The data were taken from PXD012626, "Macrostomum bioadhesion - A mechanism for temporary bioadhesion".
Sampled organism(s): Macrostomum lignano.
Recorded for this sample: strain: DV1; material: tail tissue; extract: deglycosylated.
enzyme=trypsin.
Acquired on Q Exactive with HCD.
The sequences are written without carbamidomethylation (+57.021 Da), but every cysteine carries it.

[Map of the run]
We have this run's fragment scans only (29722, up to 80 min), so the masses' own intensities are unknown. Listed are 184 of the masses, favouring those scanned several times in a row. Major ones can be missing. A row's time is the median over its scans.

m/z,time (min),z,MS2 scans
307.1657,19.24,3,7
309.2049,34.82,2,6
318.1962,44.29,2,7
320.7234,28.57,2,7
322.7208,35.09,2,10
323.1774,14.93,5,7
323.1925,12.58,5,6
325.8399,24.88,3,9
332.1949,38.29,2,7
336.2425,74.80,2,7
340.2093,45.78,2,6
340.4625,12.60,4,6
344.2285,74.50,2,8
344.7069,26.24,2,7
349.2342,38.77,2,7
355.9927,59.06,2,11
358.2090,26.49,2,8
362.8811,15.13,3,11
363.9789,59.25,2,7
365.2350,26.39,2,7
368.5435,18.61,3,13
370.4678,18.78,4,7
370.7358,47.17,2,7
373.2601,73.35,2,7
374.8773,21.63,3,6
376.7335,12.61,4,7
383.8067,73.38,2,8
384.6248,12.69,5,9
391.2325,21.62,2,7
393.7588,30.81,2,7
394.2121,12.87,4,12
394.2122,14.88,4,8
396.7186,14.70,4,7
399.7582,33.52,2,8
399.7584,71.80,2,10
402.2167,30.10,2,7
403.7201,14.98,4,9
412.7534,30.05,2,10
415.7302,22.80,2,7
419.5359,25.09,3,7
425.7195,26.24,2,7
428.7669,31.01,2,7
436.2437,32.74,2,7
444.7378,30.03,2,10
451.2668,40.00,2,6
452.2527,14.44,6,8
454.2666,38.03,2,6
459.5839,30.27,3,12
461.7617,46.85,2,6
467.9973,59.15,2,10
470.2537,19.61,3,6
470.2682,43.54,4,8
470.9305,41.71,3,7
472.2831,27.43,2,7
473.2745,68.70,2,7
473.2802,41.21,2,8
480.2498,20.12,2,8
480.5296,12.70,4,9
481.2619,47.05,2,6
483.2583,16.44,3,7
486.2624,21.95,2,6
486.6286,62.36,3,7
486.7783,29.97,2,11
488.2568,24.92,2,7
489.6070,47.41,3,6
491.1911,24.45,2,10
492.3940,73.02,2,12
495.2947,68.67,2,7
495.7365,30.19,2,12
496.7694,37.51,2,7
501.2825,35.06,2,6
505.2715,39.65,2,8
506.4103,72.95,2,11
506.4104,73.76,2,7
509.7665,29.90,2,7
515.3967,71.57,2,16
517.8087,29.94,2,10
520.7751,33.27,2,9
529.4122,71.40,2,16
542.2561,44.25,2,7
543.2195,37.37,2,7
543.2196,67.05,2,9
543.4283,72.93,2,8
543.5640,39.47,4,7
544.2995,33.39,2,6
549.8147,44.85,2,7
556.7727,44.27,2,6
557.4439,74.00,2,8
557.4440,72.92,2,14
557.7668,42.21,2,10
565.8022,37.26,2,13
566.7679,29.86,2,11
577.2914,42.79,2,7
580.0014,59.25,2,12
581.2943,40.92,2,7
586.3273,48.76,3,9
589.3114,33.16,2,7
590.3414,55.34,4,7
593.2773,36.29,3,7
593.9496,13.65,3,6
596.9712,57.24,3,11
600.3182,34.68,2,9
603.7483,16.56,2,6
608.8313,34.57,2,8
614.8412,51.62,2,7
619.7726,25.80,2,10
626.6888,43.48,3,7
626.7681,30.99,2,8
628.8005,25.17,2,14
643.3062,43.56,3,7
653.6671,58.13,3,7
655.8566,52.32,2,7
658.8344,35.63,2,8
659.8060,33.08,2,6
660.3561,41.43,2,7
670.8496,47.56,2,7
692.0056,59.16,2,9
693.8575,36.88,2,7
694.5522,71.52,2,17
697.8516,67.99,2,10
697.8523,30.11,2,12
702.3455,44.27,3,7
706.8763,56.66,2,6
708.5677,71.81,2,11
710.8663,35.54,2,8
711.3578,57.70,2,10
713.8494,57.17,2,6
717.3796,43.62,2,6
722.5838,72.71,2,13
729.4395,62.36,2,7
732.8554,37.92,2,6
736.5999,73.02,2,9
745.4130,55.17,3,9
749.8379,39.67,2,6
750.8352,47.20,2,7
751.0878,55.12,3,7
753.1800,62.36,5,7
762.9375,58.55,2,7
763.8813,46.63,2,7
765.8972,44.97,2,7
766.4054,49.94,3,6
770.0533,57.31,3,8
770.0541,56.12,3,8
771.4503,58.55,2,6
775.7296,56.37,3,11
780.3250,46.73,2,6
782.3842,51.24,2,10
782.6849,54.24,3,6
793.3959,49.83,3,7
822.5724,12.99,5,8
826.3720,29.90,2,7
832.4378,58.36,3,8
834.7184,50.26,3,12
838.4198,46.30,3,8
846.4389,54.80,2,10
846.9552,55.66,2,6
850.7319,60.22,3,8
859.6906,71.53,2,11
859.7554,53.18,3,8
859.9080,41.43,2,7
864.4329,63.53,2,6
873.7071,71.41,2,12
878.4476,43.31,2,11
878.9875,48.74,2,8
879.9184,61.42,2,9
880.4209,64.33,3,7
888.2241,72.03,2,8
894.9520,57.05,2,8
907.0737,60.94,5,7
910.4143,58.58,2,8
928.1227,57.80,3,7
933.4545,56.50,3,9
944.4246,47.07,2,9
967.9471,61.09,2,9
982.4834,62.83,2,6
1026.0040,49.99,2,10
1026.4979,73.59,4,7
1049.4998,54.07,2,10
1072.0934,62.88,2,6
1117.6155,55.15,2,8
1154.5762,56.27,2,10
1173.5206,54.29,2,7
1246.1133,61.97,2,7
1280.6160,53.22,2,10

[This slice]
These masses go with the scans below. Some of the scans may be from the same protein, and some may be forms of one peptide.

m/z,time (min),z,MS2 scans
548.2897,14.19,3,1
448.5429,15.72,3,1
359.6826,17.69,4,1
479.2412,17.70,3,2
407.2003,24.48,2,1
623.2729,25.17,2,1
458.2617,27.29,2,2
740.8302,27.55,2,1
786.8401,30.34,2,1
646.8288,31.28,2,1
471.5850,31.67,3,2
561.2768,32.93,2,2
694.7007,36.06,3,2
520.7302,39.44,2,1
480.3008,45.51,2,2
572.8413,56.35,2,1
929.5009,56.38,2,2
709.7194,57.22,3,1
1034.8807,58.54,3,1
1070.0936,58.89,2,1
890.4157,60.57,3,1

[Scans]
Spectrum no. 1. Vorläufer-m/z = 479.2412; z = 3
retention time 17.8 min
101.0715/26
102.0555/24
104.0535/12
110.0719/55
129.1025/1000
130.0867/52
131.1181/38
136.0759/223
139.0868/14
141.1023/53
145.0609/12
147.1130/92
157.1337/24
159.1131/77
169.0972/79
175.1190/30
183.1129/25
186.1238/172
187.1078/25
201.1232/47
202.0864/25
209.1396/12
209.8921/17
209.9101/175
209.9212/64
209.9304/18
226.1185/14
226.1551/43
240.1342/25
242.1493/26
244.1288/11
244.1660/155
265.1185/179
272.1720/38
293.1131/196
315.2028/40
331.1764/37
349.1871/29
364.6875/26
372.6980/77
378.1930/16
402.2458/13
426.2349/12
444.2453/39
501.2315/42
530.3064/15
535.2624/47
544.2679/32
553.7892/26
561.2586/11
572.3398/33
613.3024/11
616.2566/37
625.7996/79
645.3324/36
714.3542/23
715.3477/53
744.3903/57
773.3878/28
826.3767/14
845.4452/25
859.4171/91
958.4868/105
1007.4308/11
Top hit: GKYEVDGDKEAPK
Conf.: firm, 99%
Peak identities: 147.1130 -> y_1; 244.1660 -> y_2; 315.2028 -> y_3; 444.2453 -> y_4; 572.3398 -> y_5; 744.3903 -> y_7; 372.6980 -> y_7++; 859.4171 -> y_8; 958.4868 -> y_9; 544.2679 -> y_10++; 625.7996 -> y_11++; 186.1238 -> b_2; 349.1871 -> b_3; 561.2586 -> b_10++; 129.1025 -> y_1-H2O; 130.0867 -> y_1-NH3; 226.1551 -> y_2-H2O; 426.2349 -> y_4-H2O; 535.2624 -> y_10-H2O++; 169.0972 -> b_2-NH3; 331.1764 -> b_3-H2O; 102.0555 -> immonium E; 136.0759 -> immonium Y

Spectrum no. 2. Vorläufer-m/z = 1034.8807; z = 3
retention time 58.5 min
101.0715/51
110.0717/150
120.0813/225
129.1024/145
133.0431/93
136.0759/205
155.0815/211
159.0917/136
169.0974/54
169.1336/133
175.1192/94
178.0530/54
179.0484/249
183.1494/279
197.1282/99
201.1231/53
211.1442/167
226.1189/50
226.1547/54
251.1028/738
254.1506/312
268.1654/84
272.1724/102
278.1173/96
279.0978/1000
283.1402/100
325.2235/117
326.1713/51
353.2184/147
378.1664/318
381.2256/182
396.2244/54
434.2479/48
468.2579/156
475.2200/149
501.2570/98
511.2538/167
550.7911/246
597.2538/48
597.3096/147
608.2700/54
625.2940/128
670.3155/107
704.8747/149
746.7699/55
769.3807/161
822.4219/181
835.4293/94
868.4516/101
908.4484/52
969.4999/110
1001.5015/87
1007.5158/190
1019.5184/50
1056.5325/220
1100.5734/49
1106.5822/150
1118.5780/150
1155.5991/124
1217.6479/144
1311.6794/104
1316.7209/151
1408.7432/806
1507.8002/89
Top hit: DYVPLPGLQDNPSVVVPGVVSTVVSDSPHK isolated at M+1
Conf.: good, 90%
Peak identities: 381.2256 -> y_3; 468.2579 -> y_4; 670.3155 -> y_6; 769.3807 -> y_7; 868.4516 -> y_8; 969.4999 -> y_9; 1056.5325 -> y_10; 1155.5991 -> y_11; 1311.6794 -> y_13; 1408.7432 -> y_14; 704.8747 -> y_14++; 1507.8002 -> y_15; 279.0978 -> b_2; 378.1664 -> b_3; 475.2200 -> b_4; 129.1024 -> y_1-H2O; 226.1189 -> y_4-NH3++; 283.1402 -> y_5-H2O++; 251.1028 -> a_2; 155.0815 -> int PG; 169.1336 -> int VP-CO; 183.1494 -> int PL-CO; 197.1282 -> int VP; 201.1231 -> int TV; 211.1442 -> int PL; 254.1506 -> int VPG; 268.1654 -> int LPG; 353.2184 -> int VVPG; 396.2244 -> int PGLQ; 511.2538 -> int PGLQD; 625.2940 -> int PGLQDN; 101.0715 -> immonium Q; 110.0717 -> immonium H; 136.0759 -> immonium Y

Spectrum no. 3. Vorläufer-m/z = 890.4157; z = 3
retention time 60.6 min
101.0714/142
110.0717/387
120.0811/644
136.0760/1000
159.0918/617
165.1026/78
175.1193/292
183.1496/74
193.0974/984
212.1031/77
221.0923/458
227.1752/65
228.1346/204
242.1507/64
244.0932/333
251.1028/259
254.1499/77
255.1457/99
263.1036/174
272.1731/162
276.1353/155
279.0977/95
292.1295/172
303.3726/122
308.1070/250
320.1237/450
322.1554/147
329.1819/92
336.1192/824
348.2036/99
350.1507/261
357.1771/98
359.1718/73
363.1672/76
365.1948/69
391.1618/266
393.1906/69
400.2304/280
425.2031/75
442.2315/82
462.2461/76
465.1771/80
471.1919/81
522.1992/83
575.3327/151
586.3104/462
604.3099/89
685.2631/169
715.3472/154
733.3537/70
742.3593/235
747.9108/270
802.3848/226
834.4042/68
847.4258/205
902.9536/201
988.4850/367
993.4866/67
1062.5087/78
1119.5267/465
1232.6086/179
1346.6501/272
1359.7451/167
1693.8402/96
Top hit: no reliable match

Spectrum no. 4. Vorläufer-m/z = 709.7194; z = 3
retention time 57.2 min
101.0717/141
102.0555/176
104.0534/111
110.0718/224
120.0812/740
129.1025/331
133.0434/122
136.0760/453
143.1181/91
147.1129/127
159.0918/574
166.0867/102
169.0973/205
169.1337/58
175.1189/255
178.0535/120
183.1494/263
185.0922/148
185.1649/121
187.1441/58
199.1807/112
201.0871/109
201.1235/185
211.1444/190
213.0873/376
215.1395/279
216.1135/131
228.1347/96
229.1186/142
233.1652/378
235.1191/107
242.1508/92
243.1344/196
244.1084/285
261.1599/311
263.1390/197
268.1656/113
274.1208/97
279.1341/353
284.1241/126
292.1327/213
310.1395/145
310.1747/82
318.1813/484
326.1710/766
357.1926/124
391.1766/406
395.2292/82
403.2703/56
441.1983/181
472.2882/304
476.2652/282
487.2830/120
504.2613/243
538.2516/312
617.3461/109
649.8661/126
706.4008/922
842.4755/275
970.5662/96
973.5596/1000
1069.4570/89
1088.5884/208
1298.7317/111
Top hit: IFGWLPDPIDPAVPHPTVR
Conf.: firm, 99%
Peak identities: 175.1189 -> y_1; 472.2882 -> y_4; 706.4008 -> y_6; 973.5596 -> y_9; 487.2830 -> y_9++; 1088.5884 -> y_10; 1298.7317 -> y_12; 649.8661 -> y_12++; 261.1599 -> b_2; 318.1813 -> b_3; 504.2613 -> b_4; 617.3461 -> b_5; 228.1347 -> y_4-NH3++; 233.1652 -> a_2; 476.2652 -> a_4; 169.0973 -> int PA; 183.1494 -> int LP-CO; 185.0922 -> int PD-CO; 201.1235 -> int TV; 211.1444 -> int LP; 213.0873 -> int PD; 216.1135 -> int GW-CO; 229.1186 -> int ID; 235.1191 -> int PH; 244.1084 -> int GW; 268.1656 -> int PAV; 284.1241 -> int DPA; 310.1395 -> int PDP; 326.1710 -> int LPD; 357.1926 -> int GWL; 391.1766 -> int FGW; 441.1983 -> int DPID; 538.2516 -> int PDPID; 110.0718 -> immonium H; 120.0812 -> immonium F; 159.0918 -> immonium W

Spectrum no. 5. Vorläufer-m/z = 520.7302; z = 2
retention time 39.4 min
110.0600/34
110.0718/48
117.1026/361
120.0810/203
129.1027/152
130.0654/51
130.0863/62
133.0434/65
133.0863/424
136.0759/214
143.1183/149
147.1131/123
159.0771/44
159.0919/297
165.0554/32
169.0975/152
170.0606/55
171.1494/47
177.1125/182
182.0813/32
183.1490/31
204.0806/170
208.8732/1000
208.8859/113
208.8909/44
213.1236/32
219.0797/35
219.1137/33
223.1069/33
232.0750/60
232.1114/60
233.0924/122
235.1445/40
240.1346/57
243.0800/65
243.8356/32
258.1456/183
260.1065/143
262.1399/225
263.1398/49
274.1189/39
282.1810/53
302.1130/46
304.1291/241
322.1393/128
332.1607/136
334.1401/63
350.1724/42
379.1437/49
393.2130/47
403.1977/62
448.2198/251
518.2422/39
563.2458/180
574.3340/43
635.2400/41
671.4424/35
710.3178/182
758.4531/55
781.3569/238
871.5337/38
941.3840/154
Top hit: VCAFDWDK
Conf.: firm, 99%
Peak identities: 147.1131 -> y_1; 262.1399 -> y_2; 448.2198 -> y_3; 563.2458 -> y_4; 710.3178 -> y_5; 781.3569 -> y_6; 941.3840 -> y_7; 260.1065 -> b_2; 129.1027 -> y_1-H2O; 130.0863 -> y_1-NH3; 232.1114 -> a_2; 334.1401 -> int AFD; 379.1437 -> int CAF; 120.0810 -> immonium F; 133.0434 -> immonium C(cam); 159.0919 -> immonium W

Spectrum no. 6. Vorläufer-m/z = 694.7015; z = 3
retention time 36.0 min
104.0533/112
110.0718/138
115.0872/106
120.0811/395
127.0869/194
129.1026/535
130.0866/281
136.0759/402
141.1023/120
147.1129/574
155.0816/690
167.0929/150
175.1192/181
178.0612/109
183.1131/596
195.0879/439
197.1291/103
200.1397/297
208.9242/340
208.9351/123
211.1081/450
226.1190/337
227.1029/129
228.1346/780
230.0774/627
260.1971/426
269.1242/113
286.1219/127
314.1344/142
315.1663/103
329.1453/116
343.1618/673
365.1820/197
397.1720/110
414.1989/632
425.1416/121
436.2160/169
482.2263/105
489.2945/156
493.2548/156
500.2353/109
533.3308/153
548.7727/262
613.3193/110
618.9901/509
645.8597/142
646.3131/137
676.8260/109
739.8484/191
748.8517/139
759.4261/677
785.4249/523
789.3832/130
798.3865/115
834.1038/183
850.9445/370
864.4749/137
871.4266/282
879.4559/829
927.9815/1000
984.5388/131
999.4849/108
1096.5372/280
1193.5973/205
Top hit: LNPGMGFRPQPQPESSVIK
Conf.: firm, 99%
Peak identities: 147.1129 -> y_1; 260.1971 -> y_2; 533.3308 -> y_5; 759.4261 -> y_7; 984.5388 -> y_9; 785.4249 -> y_14++; 850.9445 -> y_15++; 879.4559 -> y_16++; 927.9815 -> y_17++; 618.9901 -> y_17+++; 228.1346 -> b_2; 129.1026 -> y_1-H2O; 130.0866 -> y_1-NH3; 211.1081 -> b_2-NH3; 365.1820 -> b_4-NH3; 200.1397 -> a_2; 269.1242 -> int NPG; 286.1219 -> int PGM; 314.1344 -> int PES; 500.2353 -> int PESSV; 613.3193 -> int PESSVI; 646.3131 -> int PGMGFR; 104.0533 -> immonium M; 120.0811 -> immonium F

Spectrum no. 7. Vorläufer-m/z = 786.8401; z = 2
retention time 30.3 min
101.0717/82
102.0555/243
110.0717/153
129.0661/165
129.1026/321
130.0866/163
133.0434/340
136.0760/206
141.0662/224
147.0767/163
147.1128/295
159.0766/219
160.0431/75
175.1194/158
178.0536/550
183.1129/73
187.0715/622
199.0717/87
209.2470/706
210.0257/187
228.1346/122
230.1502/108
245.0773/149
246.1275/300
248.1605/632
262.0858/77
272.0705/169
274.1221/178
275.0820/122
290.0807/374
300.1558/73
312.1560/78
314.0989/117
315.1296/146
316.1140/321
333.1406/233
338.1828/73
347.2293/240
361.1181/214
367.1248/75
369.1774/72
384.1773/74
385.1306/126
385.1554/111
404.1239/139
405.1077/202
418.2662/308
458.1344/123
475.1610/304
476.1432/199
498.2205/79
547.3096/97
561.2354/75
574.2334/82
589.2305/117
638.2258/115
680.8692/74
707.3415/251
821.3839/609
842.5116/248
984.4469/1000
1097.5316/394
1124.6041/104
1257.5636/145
Top hit: ADECLYNCEAVTK
Conf.: firm, 99%
Peak identities: 147.1128 -> y_1; 248.1605 -> y_2; 347.2293 -> y_3; 418.2662 -> y_4; 547.3096 -> y_5; 707.3415 -> y_6; 821.3839 -> y_7; 984.4469 -> y_8; 1097.5316 -> y_9; 1257.5636 -> y_10; 187.0715 -> b_2; 316.1140 -> b_3; 476.1432 -> b_4; 589.2305 -> b_5; 129.1026 -> y_1-H2O; 130.0866 -> y_1-NH3; 230.1502 -> y_2-H2O; 458.1344 -> b_4-H2O; 159.0766 -> a_2; 561.2354 -> a_5; 245.0773 -> int DE; 246.1275 -> int CL-CO; 262.0858 -> int EC-CO; 272.0705 -> int EC-H2O; 274.1221 -> int CL; 275.0820 -> int NC; 290.0807 -> int EC; 300.1558 -> int EAV; 361.1181 -> int CEA; 404.1239 -> int NCE; 405.1077 -> int DEC; 475.1610 -> int NCEA; 102.0555 -> immonium E; 133.0434 -> immonium C(cam); 136.0760 -> immonium Y

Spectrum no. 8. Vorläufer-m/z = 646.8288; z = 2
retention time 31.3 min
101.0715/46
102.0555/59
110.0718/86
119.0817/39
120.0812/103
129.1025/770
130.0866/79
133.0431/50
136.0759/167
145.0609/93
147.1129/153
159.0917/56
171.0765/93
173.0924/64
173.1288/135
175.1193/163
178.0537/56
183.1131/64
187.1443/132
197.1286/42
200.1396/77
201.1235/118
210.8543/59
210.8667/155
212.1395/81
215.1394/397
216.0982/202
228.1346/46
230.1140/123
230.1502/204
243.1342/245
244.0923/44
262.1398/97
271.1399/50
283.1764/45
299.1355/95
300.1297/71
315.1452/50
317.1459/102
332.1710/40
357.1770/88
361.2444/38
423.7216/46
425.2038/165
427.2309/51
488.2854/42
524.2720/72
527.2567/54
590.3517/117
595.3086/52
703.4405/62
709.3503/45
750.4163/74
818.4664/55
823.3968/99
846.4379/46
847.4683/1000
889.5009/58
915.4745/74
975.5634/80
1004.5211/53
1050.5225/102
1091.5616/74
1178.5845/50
Top hit: LENLNNAVYDK
Conf.: firm, 99%
Peak identities: 147.1129 -> y_1; 262.1398 -> y_2; 425.2038 -> y_3; 524.2720 -> y_4; 595.3086 -> y_5; 709.3503 -> y_6; 823.3968 -> y_7; 1050.5225 -> y_9; 243.1342 -> b_2; 357.1770 -> b_3; 129.1025 -> y_1-H2O; 130.0866 -> y_1-NH3; 215.1394 -> a_2; 300.1297 -> int NNA; 102.0555 -> immonium E; 136.0759 -> immonium Y

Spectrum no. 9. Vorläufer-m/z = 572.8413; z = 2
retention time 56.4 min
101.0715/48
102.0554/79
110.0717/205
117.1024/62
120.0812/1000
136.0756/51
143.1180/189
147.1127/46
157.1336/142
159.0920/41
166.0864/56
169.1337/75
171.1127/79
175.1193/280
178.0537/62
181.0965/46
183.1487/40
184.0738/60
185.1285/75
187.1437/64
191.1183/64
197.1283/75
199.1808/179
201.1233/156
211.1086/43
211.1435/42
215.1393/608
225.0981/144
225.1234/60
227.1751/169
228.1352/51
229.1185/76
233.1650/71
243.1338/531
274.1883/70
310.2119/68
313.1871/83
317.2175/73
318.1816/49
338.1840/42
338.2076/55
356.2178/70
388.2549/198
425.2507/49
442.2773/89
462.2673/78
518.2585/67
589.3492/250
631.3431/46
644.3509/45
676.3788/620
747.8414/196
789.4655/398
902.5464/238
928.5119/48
Top hit: ELLLSFGPLR
Conf.: good, 95%
Peak identities: 175.1193 -> y_1; 442.2773 -> y_4; 589.3492 -> y_5; 676.3788 -> y_6; 789.4655 -> y_7; 902.5464 -> y_8; 243.1338 -> b_2; 356.2178 -> b_3; 425.2507 -> y_4-NH3; 225.1234 -> b_2-H2O; 338.2076 -> b_3-H2O; 102.0554 -> a_1; 215.1393 -> a_2; 183.1487 -> int PL-CO; 199.1808 -> int LL-CO; 201.1233 -> int LS; 211.1435 -> int PL; 227.1751 -> int LL; 120.0812 -> immonium F

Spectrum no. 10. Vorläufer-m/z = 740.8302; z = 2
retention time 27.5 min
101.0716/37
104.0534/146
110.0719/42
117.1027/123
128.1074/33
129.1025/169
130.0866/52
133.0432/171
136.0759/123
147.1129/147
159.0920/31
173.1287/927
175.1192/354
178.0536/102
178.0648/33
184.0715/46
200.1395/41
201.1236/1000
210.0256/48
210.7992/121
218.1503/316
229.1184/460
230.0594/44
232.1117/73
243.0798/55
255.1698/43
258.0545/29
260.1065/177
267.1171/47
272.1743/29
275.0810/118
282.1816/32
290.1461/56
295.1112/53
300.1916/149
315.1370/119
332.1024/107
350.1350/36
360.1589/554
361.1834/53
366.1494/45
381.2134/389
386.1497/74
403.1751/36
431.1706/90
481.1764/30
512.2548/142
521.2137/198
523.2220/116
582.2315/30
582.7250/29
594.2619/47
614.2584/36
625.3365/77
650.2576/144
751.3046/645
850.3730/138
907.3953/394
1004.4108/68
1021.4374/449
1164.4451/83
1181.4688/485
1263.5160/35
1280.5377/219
Top hit: SIVCNGVTECADR
Conf.: firm, 99%
Peak identities: 175.1192 -> y_1; 290.1461 -> y_2; 361.1834 -> y_3; 521.2137 -> y_4; 650.2576 -> y_5; 751.3046 -> y_6; 850.3730 -> y_7; 907.3953 -> y_8; 1021.4374 -> y_9; 1181.4688 -> y_10; 1280.5377 -> y_11; 201.1236 -> b_2; 300.1916 -> b_3; 1004.4108 -> y_9-NH3; 1164.4451 -> y_10-NH3; 582.2315 -> y_10-H2O++; 582.7250 -> y_10-NH3++; 1263.5160 -> y_11-NH3; 282.1816 -> b_3-H2O; 614.2584 -> b_6-NH3; 173.1287 -> a_2; 232.1117 -> int VC-CO; 260.1065 -> int VC; 275.0810 -> int CN; 332.1024 -> int CNG; 431.1706 -> int VCNG; 133.0432 -> immonium C(cam)

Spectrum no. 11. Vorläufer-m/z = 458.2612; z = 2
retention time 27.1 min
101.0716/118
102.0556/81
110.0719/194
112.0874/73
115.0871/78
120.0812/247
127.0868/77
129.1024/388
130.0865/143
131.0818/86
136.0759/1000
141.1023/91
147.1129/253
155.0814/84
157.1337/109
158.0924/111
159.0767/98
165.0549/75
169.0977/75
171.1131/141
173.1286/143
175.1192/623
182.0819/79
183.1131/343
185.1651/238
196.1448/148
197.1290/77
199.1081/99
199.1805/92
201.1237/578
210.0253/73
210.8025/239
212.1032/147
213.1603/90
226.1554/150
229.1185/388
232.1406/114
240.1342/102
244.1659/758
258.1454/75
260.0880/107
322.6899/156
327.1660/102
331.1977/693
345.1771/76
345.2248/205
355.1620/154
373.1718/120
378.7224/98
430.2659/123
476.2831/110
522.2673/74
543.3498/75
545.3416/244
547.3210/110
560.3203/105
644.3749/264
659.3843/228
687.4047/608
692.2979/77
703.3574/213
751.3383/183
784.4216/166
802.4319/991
Top hit: IDGSLVSPK
Conf.: firm, 99%
Peak identities: 147.1129 -> y_1; 244.1659 -> y_2; 331.1977 -> y_3; 430.2659 -> y_4; 543.3498 -> y_5; 687.4047 -> y_7; 802.4319 -> y_8; 229.1185 -> b_2; 373.1718 -> b_4; 129.1024 -> y_1-H2O; 130.0865 -> y_1-NH3; 226.1554 -> y_2-H2O; 784.4216 -> y_8-H2O; 355.1620 -> b_4-H2O; 201.1237 -> a_2; 258.1454 -> a_3; 345.1771 -> a_4; 260.0880 -> int DGS

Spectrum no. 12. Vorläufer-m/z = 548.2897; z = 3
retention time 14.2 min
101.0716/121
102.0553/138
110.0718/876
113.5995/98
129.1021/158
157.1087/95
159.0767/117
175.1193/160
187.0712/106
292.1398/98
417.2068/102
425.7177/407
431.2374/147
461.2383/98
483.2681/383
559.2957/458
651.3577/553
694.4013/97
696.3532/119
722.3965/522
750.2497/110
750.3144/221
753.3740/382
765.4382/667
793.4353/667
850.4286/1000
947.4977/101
Top hit: RPTGAPAAAPGHQQQR
Conf.: firm, 99%
Peak identities: 175.1193 -> y_1; 431.2374 -> y_3; 559.2957 -> y_4; 696.3532 -> y_5; 753.3740 -> y_6; 850.4286 -> y_7; 425.7177 -> y_7++; 461.2383 -> y_8++; 483.2681 -> b_5; 651.3577 -> b_7; 722.3965 -> b_8; 793.4353 -> b_9; 947.4977 -> b_11; 157.1087 -> y_1-H2O; 417.2068 -> y_7-NH3++; 694.4013 -> a_8; 765.4382 -> a_9; 159.0767 -> int TG; 292.1398 -> int PGH; 101.0716 -> immonium Q; 110.0718 -> immonium H

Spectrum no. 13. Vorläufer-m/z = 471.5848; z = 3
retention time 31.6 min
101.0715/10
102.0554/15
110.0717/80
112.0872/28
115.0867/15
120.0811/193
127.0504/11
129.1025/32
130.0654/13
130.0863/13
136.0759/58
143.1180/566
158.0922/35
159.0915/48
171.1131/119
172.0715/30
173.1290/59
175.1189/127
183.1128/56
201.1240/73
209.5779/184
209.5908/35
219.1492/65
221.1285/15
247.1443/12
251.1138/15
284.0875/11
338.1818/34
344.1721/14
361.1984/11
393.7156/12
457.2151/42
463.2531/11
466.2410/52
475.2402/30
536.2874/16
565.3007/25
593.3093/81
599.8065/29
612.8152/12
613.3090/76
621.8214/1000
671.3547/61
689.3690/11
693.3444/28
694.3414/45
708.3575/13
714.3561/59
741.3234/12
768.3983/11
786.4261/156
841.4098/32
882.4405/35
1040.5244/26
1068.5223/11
Top hit: AVGNERPTINWR
Conf.: firm, 99%
Peak identities: 175.1189 -> y_1; 361.1984 -> y_2; 475.2402 -> y_3; 689.3690 -> y_5; 786.4261 -> y_6; 393.7156 -> y_6++; 536.2874 -> y_8++; 593.3093 -> y_9++; 621.8214 -> y_10++; 671.3547 -> y_11++; 171.1131 -> b_2; 158.0922 -> y_1-NH3; 344.1721 -> y_2-NH3; 463.2531 -> y_7-NH3++; 612.8152 -> y_10-H2O++; 613.3090 -> y_10-NH3++; 143.1180 -> a_2; 172.0715 -> int GN; 457.2151 -> int GNER; 102.0554 -> immonium E; 112.0872 -> immonium R-NH3; 159.0915 -> immonium W

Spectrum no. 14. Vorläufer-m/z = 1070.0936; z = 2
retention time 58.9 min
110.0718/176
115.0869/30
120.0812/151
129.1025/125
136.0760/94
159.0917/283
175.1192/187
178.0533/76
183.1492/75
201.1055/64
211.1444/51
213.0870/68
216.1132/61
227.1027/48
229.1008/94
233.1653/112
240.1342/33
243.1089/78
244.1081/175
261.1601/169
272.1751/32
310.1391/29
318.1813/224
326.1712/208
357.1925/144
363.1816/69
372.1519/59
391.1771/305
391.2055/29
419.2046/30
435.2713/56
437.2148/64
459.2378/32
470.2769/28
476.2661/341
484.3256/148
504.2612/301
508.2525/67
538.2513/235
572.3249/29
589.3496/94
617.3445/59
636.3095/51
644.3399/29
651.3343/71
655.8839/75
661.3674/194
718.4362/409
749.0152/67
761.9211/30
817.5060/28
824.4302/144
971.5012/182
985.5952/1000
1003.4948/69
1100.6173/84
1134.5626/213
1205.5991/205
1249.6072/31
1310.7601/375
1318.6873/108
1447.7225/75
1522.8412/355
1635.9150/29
Top hit: IFGWLPDPIDPAVPHPIVR
Conf.: firm, 99%
Peak identities: 175.1192 -> y_1; 484.3256 -> y_4; 718.4362 -> y_6; 817.5060 -> y_7; 985.5952 -> y_9; 1100.6173 -> y_10; 1310.7601 -> y_12; 655.8839 -> y_12++; 1522.8412 -> y_14; 761.9211 -> y_14++; 1635.9150 -> y_15; 261.1601 -> b_2; 318.1813 -> b_3; 504.2612 -> b_4; 617.3445 -> b_5; 233.1653 -> a_2; 476.2661 -> a_4; 589.3496 -> a_5; 183.1492 -> int LP-CO; 211.1444 -> int LP; 213.0870 -> int PD; 216.1132 -> int GW-CO; 244.1081 -> int GW; 310.1391 -> int PDP; 326.1712 -> int LPD; 357.1925 -> int GWL; 391.1771 -> int FGW; 538.2513 -> int PDPID; 110.0718 -> immonium H; 120.0812 -> immonium F; 159.0917 -> immonium W

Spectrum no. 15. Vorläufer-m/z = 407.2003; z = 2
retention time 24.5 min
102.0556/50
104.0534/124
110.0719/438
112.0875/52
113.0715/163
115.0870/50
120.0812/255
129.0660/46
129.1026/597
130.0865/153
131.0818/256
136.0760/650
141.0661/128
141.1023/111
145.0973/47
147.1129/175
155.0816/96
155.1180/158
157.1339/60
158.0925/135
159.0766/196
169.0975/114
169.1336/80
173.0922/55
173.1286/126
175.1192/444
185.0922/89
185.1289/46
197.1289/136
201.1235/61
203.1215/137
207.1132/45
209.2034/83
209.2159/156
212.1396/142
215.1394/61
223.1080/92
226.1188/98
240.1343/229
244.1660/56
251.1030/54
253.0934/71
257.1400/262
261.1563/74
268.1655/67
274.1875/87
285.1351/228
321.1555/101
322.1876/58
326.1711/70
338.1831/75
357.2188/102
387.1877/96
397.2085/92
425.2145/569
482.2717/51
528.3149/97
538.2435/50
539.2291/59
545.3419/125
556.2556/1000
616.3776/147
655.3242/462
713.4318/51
Top hit: GTVMSYR
Conf.: good, 90%
Peak identities: 175.1192 -> y_1; 338.1831 -> y_2; 425.2145 -> y_3; 556.2556 -> y_4; 655.3242 -> y_5; 159.0766 -> b_2; 158.0925 -> y_1-NH3; 321.1555 -> y_2-NH3; 538.2435 -> y_4-H2O; 539.2291 -> y_4-NH3; 141.0661 -> b_2-H2O; 240.1343 -> b_3-H2O; 131.0818 -> a_2; 173.1286 -> int TV-CO; 201.1235 -> int TV; 223.1080 -> int SY-CO; 251.1030 -> int SY; 104.0534 -> immonium M; 112.0875 -> immonium R-NH3; 136.0760 -> immonium Y

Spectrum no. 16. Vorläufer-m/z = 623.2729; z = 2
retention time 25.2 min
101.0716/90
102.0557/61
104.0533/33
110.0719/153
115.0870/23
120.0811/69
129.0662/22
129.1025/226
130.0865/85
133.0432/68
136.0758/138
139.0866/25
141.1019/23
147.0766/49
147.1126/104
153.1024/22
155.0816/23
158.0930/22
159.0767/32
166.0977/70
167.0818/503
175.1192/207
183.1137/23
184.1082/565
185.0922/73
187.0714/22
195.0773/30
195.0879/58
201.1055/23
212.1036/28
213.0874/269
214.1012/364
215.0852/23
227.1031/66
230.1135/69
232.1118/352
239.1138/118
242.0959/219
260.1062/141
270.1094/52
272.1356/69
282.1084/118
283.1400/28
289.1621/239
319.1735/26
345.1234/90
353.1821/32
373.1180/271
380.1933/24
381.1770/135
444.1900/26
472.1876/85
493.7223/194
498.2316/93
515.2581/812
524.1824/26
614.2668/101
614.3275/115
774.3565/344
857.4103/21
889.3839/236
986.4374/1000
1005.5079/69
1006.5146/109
Top hit: QMPDCVPENR
Conf.: firm, 99%
Peak identities: 175.1192 -> y_1; 289.1621 -> y_2; 515.2581 -> y_4; 614.3275 -> y_5; 774.3565 -> y_6; 889.3839 -> y_7; 986.4374 -> y_8; 493.7223 -> y_8++; 260.1062 -> b_2; 472.1876 -> b_4; 158.0930 -> y_1-NH3; 272.1356 -> y_2-NH3; 498.2316 -> y_4-NH3; 242.0959 -> b_2-H2O; 101.0716 -> a_1; 232.1118 -> a_2; 444.1900 -> a_4; 614.2668 -> precursor-H2O++; 185.0922 -> int PD-CO; 213.0874 -> int PD; 227.1031 -> int PE; 373.1180 -> int PDC; 102.0557 -> immonium E; 104.0533 -> immonium M; 133.0432 -> immonium C(cam)

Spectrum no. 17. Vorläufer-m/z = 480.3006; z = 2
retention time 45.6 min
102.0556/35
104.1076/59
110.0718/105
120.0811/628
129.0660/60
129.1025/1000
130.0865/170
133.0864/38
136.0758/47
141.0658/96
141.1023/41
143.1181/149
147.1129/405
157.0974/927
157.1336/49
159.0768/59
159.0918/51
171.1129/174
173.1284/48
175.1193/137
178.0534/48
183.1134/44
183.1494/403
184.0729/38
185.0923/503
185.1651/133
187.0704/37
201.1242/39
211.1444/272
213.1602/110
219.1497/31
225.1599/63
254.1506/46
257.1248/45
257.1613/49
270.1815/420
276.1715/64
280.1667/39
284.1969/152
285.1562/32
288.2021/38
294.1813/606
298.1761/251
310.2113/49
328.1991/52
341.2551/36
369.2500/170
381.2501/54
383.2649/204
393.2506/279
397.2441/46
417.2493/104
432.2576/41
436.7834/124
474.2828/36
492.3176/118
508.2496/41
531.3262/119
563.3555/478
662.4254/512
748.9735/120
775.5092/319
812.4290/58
Top hit: SPLVAVVFK
Conf.: firm, 99%
Peak identities: 147.1129 -> y_1; 294.1813 -> y_2; 393.2506 -> y_3; 492.3176 -> y_4; 563.3555 -> y_5; 662.4254 -> y_6; 775.5092 -> y_7; 436.7834 -> y_8++; 185.0923 -> b_2; 298.1761 -> b_3; 397.2441 -> b_4; 129.1025 -> y_1-H2O; 130.0865 -> y_1-NH3; 276.1715 -> y_2-H2O; 280.1667 -> b_3-H2O; 157.0974 -> a_2; 270.1815 -> a_3; 369.2500 -> a_4; 143.1181 -> int VA-CO; 171.1129 -> int VA; 183.1494 -> int PL-CO; 185.1651 -> int LV-CO; 211.1444 -> int PL; 213.1602 -> int LV; 284.1969 -> int LVA; 310.2113 -> int PLV; 381.2501 -> int PLVA; 383.2649 -> int LVAV; 417.2493 -> int AVVF; 120.0811 -> immonium F

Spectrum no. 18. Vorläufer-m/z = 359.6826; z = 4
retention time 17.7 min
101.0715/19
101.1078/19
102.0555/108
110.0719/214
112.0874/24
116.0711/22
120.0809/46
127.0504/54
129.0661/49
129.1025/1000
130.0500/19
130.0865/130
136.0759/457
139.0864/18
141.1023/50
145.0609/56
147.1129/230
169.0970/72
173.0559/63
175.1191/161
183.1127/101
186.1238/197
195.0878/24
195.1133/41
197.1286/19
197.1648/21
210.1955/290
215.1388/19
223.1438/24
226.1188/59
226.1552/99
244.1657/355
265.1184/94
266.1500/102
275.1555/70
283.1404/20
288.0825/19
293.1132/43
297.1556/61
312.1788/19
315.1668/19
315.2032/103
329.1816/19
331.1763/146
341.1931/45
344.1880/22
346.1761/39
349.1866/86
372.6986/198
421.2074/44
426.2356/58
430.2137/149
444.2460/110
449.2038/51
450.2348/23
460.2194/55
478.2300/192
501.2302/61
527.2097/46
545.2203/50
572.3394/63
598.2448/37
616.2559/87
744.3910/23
Same neutral mass as scan 1, at another charge and at about the same time. Recurring here: that scan's b_3, y_1, y_2, y_3, y_4, y_5, y_7 and y_7++.
Top hit: GKYEVDGDKEAPK
Conf.: firm, 99%
Peak identities: 147.1129 -> y_1; 244.1657 -> y_2; 315.2032 -> y_3; 444.2460 -> y_4; 572.3394 -> y_5; 344.1880 -> y_6++; 744.3910 -> y_7; 372.6986 -> y_7++; 430.2137 -> y_8++; 186.1238 -> b_2; 349.1866 -> b_3; 478.2300 -> b_4; 129.1025 -> y_1-H2O; 130.0865 -> y_1-NH3; 226.1552 -> y_2-H2O; 426.2356 -> y_4-H2O; 421.2074 -> y_8-H2O++; 169.0970 -> b_2-NH3; 331.1763 -> b_3-H2O; 460.2194 -> b_4-H2O; 450.2348 -> a_4; 145.0609 -> int DG-CO; 173.0559 -> int DG; 265.1184 -> int YE-CO; 288.0825 -> int DGD; 293.1132 -> int YE; 329.1816 -> int KEA; 101.1078 -> immonium K; 102.0555 -> immonium E; 136.0759 -> immonium Y

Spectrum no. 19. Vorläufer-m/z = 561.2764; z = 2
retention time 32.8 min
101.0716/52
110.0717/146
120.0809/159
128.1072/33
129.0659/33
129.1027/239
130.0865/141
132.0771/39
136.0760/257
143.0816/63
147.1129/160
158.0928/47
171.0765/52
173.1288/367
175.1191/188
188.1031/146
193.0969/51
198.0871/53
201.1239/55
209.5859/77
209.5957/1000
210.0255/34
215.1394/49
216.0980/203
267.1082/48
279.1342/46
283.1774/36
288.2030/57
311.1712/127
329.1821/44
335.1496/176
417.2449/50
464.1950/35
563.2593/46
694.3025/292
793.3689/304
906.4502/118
Top hit: NTLVMVECR
Conf.: firm, 99%
Peak identities: 175.1191 -> y_1; 335.1496 -> y_2; 464.1950 -> y_3; 563.2593 -> y_4; 694.3025 -> y_5; 793.3689 -> y_6; 906.4502 -> y_7; 216.0980 -> b_2; 329.1821 -> b_3; 158.0928 -> y_1-NH3; 198.0871 -> b_2-H2O; 311.1712 -> b_3-H2O; 188.1031 -> a_2

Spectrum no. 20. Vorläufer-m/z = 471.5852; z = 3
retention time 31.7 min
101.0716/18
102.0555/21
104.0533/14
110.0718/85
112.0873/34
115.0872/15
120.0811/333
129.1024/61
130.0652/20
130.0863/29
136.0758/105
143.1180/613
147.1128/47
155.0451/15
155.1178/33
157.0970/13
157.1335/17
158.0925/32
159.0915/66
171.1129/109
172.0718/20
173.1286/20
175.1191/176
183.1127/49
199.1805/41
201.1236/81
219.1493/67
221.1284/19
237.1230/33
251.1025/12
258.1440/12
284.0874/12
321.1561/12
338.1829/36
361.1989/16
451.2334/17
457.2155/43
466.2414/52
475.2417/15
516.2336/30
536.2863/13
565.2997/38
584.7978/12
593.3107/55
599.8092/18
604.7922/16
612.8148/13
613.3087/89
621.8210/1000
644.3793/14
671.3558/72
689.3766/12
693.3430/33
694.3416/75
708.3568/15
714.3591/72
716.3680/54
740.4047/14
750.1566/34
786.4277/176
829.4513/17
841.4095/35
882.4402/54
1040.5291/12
The same precursor as scan 13 and at about the same time. The peaks in common include scan 13's y_2, y_3, y_5, y_6, y_8++, y_9++, y_10++ and y_11++.
Top hit: AVGNERPTINWR
Conf.: firm, 99%
Peak identities: 175.1191 -> y_1; 361.1989 -> y_2; 475.2417 -> y_3; 689.3766 -> y_5; 786.4277 -> y_6; 536.2863 -> y_8++; 593.3107 -> y_9++; 621.8210 -> y_10++; 671.3558 -> y_11++; 171.1129 -> b_2; 158.0925 -> y_1-NH3; 584.7978 -> y_9-NH3++; 612.8148 -> y_10-H2O++; 613.3087 -> y_10-NH3++; 143.1180 -> a_2; 129.1024 -> int VG-CO; 157.0970 -> int VG; 172.0718 -> int GN; 457.2155 -> int GNER; 102.0555 -> immonium E; 112.0873 -> immonium R-NH3; 159.0915 -> immonium W

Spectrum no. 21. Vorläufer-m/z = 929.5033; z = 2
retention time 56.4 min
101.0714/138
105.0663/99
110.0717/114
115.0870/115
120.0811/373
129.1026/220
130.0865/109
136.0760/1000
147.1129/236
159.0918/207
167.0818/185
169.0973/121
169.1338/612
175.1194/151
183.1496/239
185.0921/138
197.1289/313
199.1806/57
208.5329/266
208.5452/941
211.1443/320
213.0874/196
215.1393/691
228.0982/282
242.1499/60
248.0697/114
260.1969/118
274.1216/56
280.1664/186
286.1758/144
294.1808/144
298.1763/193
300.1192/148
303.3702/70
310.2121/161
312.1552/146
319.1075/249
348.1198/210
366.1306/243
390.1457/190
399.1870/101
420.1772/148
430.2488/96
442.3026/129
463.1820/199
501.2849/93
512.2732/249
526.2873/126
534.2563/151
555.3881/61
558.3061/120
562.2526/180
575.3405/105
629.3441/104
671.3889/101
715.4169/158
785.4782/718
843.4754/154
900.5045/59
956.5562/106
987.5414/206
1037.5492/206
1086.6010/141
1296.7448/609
Top hit: YSDPVPLVSDPLSLDIK
Conf.: good, 90%
Peak identities: 147.1129 -> y_1; 260.1969 -> y_2; 575.3405 -> y_5; 785.4782 -> y_7; 900.5045 -> y_8; 987.5414 -> y_9; 1086.6010 -> y_10; 1296.7448 -> y_12; 366.1306 -> b_3; 463.1820 -> b_4; 562.2526 -> b_5; 129.1026 -> y_1-H2O; 130.0865 -> y_1-NH3; 348.1198 -> b_3-H2O; 534.2563 -> a_5; 280.1664 -> int PLS-H2O; 294.1808 -> int PVP; 298.1763 -> int PLS; 300.1192 -> int SDP; 310.2121 -> int VPL; 312.1552 -> int DPV; 399.1870 -> int SDPV; 512.2732 -> int PLVSD; 526.2873 -> int PLSLD; 136.0760 -> immonium Y

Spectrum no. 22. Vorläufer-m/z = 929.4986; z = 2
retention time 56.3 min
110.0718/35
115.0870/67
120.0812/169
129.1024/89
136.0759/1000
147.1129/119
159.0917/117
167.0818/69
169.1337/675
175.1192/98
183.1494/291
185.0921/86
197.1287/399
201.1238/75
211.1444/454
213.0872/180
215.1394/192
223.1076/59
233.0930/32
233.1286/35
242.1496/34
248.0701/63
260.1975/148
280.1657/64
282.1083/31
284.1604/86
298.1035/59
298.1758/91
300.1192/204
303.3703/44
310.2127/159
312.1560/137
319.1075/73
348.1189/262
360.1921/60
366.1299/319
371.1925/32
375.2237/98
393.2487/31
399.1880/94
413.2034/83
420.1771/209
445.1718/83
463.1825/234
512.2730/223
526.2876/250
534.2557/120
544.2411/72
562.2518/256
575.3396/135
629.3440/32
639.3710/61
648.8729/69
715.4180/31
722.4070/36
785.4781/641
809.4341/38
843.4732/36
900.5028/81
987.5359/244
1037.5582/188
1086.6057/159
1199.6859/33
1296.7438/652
The same precursor as scan 21 and at about the same time. The peaks in common include that scan's y_1, y_2, y_5, y_7, y_8, y_9, y_10 and y_12.
Top hit: YSDPVPLVSDPLSLDIK
Conf.: firm, 99%
Peak identities: 147.1129 -> y_1; 260.1975 -> y_2; 375.2237 -> y_3; 575.3396 -> y_5; 785.4781 -> y_7; 900.5028 -> y_8; 987.5359 -> y_9; 1086.6057 -> y_10; 1199.6859 -> y_11; 1296.7438 -> y_12; 648.8729 -> y_12++; 366.1299 -> b_3; 463.1825 -> b_4; 562.2518 -> b_5; 129.1024 -> y_1-H2O; 233.0930 -> b_2-H2O; 348.1189 -> b_3-H2O; 445.1718 -> b_4-H2O; 544.2411 -> b_5-H2O; 223.1076 -> a_2; 534.2557 -> a_5; 169.1337 -> int PV-CO; 183.1494 -> int PL-CO; 185.0921 -> int DP-CO; 197.1287 -> int PV; 201.1238 -> int LS; 211.1444 -> int PL; 213.0872 -> int DP; 280.1657 -> int PLS-H2O; 282.1083 -> int SDP-H2O; 298.1758 -> int PLS; 300.1192 -> int SDP; 310.2127 -> int VPL; 312.1560 -> int DPV; 399.1880 -> int SDPV; 413.2034 -> int SDPL; 512.2730 -> int PLVSD; 526.2876 -> int PLSLD; 639.3710 -> int PLSLDI; 136.0759 -> immonium Y

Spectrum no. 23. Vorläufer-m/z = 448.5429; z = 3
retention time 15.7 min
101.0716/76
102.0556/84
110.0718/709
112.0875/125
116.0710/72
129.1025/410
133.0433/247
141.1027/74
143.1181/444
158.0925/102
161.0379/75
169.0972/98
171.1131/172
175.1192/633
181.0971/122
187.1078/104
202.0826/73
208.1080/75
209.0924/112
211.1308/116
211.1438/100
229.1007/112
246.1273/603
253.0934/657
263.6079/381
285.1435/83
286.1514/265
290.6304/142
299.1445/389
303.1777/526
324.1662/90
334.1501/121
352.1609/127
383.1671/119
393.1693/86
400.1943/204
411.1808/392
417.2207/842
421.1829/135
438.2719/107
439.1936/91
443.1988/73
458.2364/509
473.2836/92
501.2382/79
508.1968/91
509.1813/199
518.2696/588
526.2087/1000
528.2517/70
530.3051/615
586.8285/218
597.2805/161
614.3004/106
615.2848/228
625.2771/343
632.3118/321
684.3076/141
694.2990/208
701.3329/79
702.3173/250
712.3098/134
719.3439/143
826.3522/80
Top hit: CIHDVSNTNQR
Conf.: firm, 99%
Peak identities: 175.1192 -> y_1; 303.1777 -> y_2; 417.2207 -> y_3; 518.2696 -> y_4; 632.3118 -> y_5; 719.3439 -> y_6; 411.1808 -> b_3; 526.2087 -> b_4; 263.6079 -> b_4++; 625.2771 -> b_5; 712.3098 -> b_6; 826.3522 -> b_7; 158.0925 -> y_1-NH3; 286.1514 -> y_2-NH3; 400.1943 -> y_3-NH3; 501.2382 -> y_4-NH3; 614.3004 -> y_5-H2O; 615.2848 -> y_5-NH3; 701.3329 -> y_6-H2O; 702.3173 -> y_6-NH3; 393.1693 -> b_3-H2O; 508.1968 -> b_4-H2O; 694.2990 -> b_6-H2O; 133.0433 -> a_1; 246.1273 -> a_2; 597.2805 -> a_5; 169.0972 -> int VS-H2O; 187.1078 -> int VS; 202.0826 -> int SN; 253.0934 -> int HD; 352.1609 -> int HDV; 439.1936 -> int HDVS; 101.0716 -> immonium Q; 110.0718 -> immonium H; 112.0875 -> immonium R-NH3

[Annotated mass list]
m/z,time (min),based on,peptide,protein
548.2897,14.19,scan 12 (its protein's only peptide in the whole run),RPTGAPAAAPGHQQQR,Matrin-type domain-containing protein (A0A267ERZ2) (rests on one peptide)
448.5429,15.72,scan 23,CIHDVSNTNQR,Ig-like domain-containing protein (A0A267DQY1)
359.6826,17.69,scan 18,GKYEVDGDKEAPK,Ion_trans_2 domain-containing protein (A0A1I8HUX9)
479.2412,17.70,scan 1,GKYEVDGDKEAPK,Ion_trans_2 domain-containing protein (A0A1I8HUX9)
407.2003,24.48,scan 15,GTVMSYR,Ig-like domain-containing protein (A0A267DQY1)
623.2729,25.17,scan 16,QMPDCVPENR,Ion_trans_2 domain-containing protein (A0A1I8HUX9)
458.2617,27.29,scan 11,IDGSLVSPK,Ig-like domain-containing protein (A0A267DQY1)
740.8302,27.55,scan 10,SIVCNGVTECADR,Ig-like domain-containing protein (A0A267DQY1)
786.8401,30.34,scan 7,ADECLYNCEAVTK,Ig-like domain-containing protein (A0A267DQY1)
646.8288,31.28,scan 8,LENLNNAVYDK,Ion_trans_2 domain-containing protein (A0A1I8HUX9)
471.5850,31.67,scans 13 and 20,AVGNERPTINWR,Ig-like domain-containing protein (A0A267DQY1)
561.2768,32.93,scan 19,NTLVMVECR,Ion_trans_2 domain-containing protein (A0A1I8HUX9)
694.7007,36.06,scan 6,LNPGMGFRPQPQPESSVIK,Ion_trans_2 domain-containing protein (A0A1I8HUX9)
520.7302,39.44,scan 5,VCAFDWDK,Ion_trans_2 domain-containing protein (A0A1I8HUX9)
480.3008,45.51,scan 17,SPLVAVVFK,Ion_trans_2 domain-containing protein (A0A1I8HUX9)
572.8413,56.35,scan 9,ELLLSFGPLR,Splicing factor U2AF subunit (A0A1I8HH88)
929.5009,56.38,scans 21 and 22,YSDPVPLVSDPLSLDIK,Ig-like domain-containing protein (A0A267DQY1)
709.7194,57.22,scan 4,IFGWLPDPIDPAVPHPTVR,a variant or close relative of Ion_trans_2 domain-containing protein (A0A1I8HUX9)
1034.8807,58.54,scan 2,DYVPLPGLQDNPSVVVPGVVSTVVSDSPHK isolated at M+1,Splicing factor U2AF subunit (A0A1I8HH88)
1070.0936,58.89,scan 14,IFGWLPDPIDPAVPHPIVR,Ion_trans_2 domain-containing protein (A0A1I8HUX9)
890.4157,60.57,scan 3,unlabelled,-

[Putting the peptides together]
- Scans 1, 4, 5, 6, 8, 14, 16, 17, 18 and 19: 9 peptides of Ion_trans_2 domain-containing protein (A0A1I8HUX9) or of its close relatives.
- Scans 2 and 9: 2 peptides of Splicing factor U2AF subunit (A0A1I8HH88). These scans cover residues 287-316 and 333-342 of its 522 residues.
- Scans 7, 10, 11, 13, 15, 20, 21, 22 and 23: 7 peptides of Ig-like domain-containing protein (BOX15_Mlig010327g1, A0A267DQY1). These scans cover residues 516-541, 580-586, 612-622, 648-660, 793-804 and 845-857 of its 872 residues.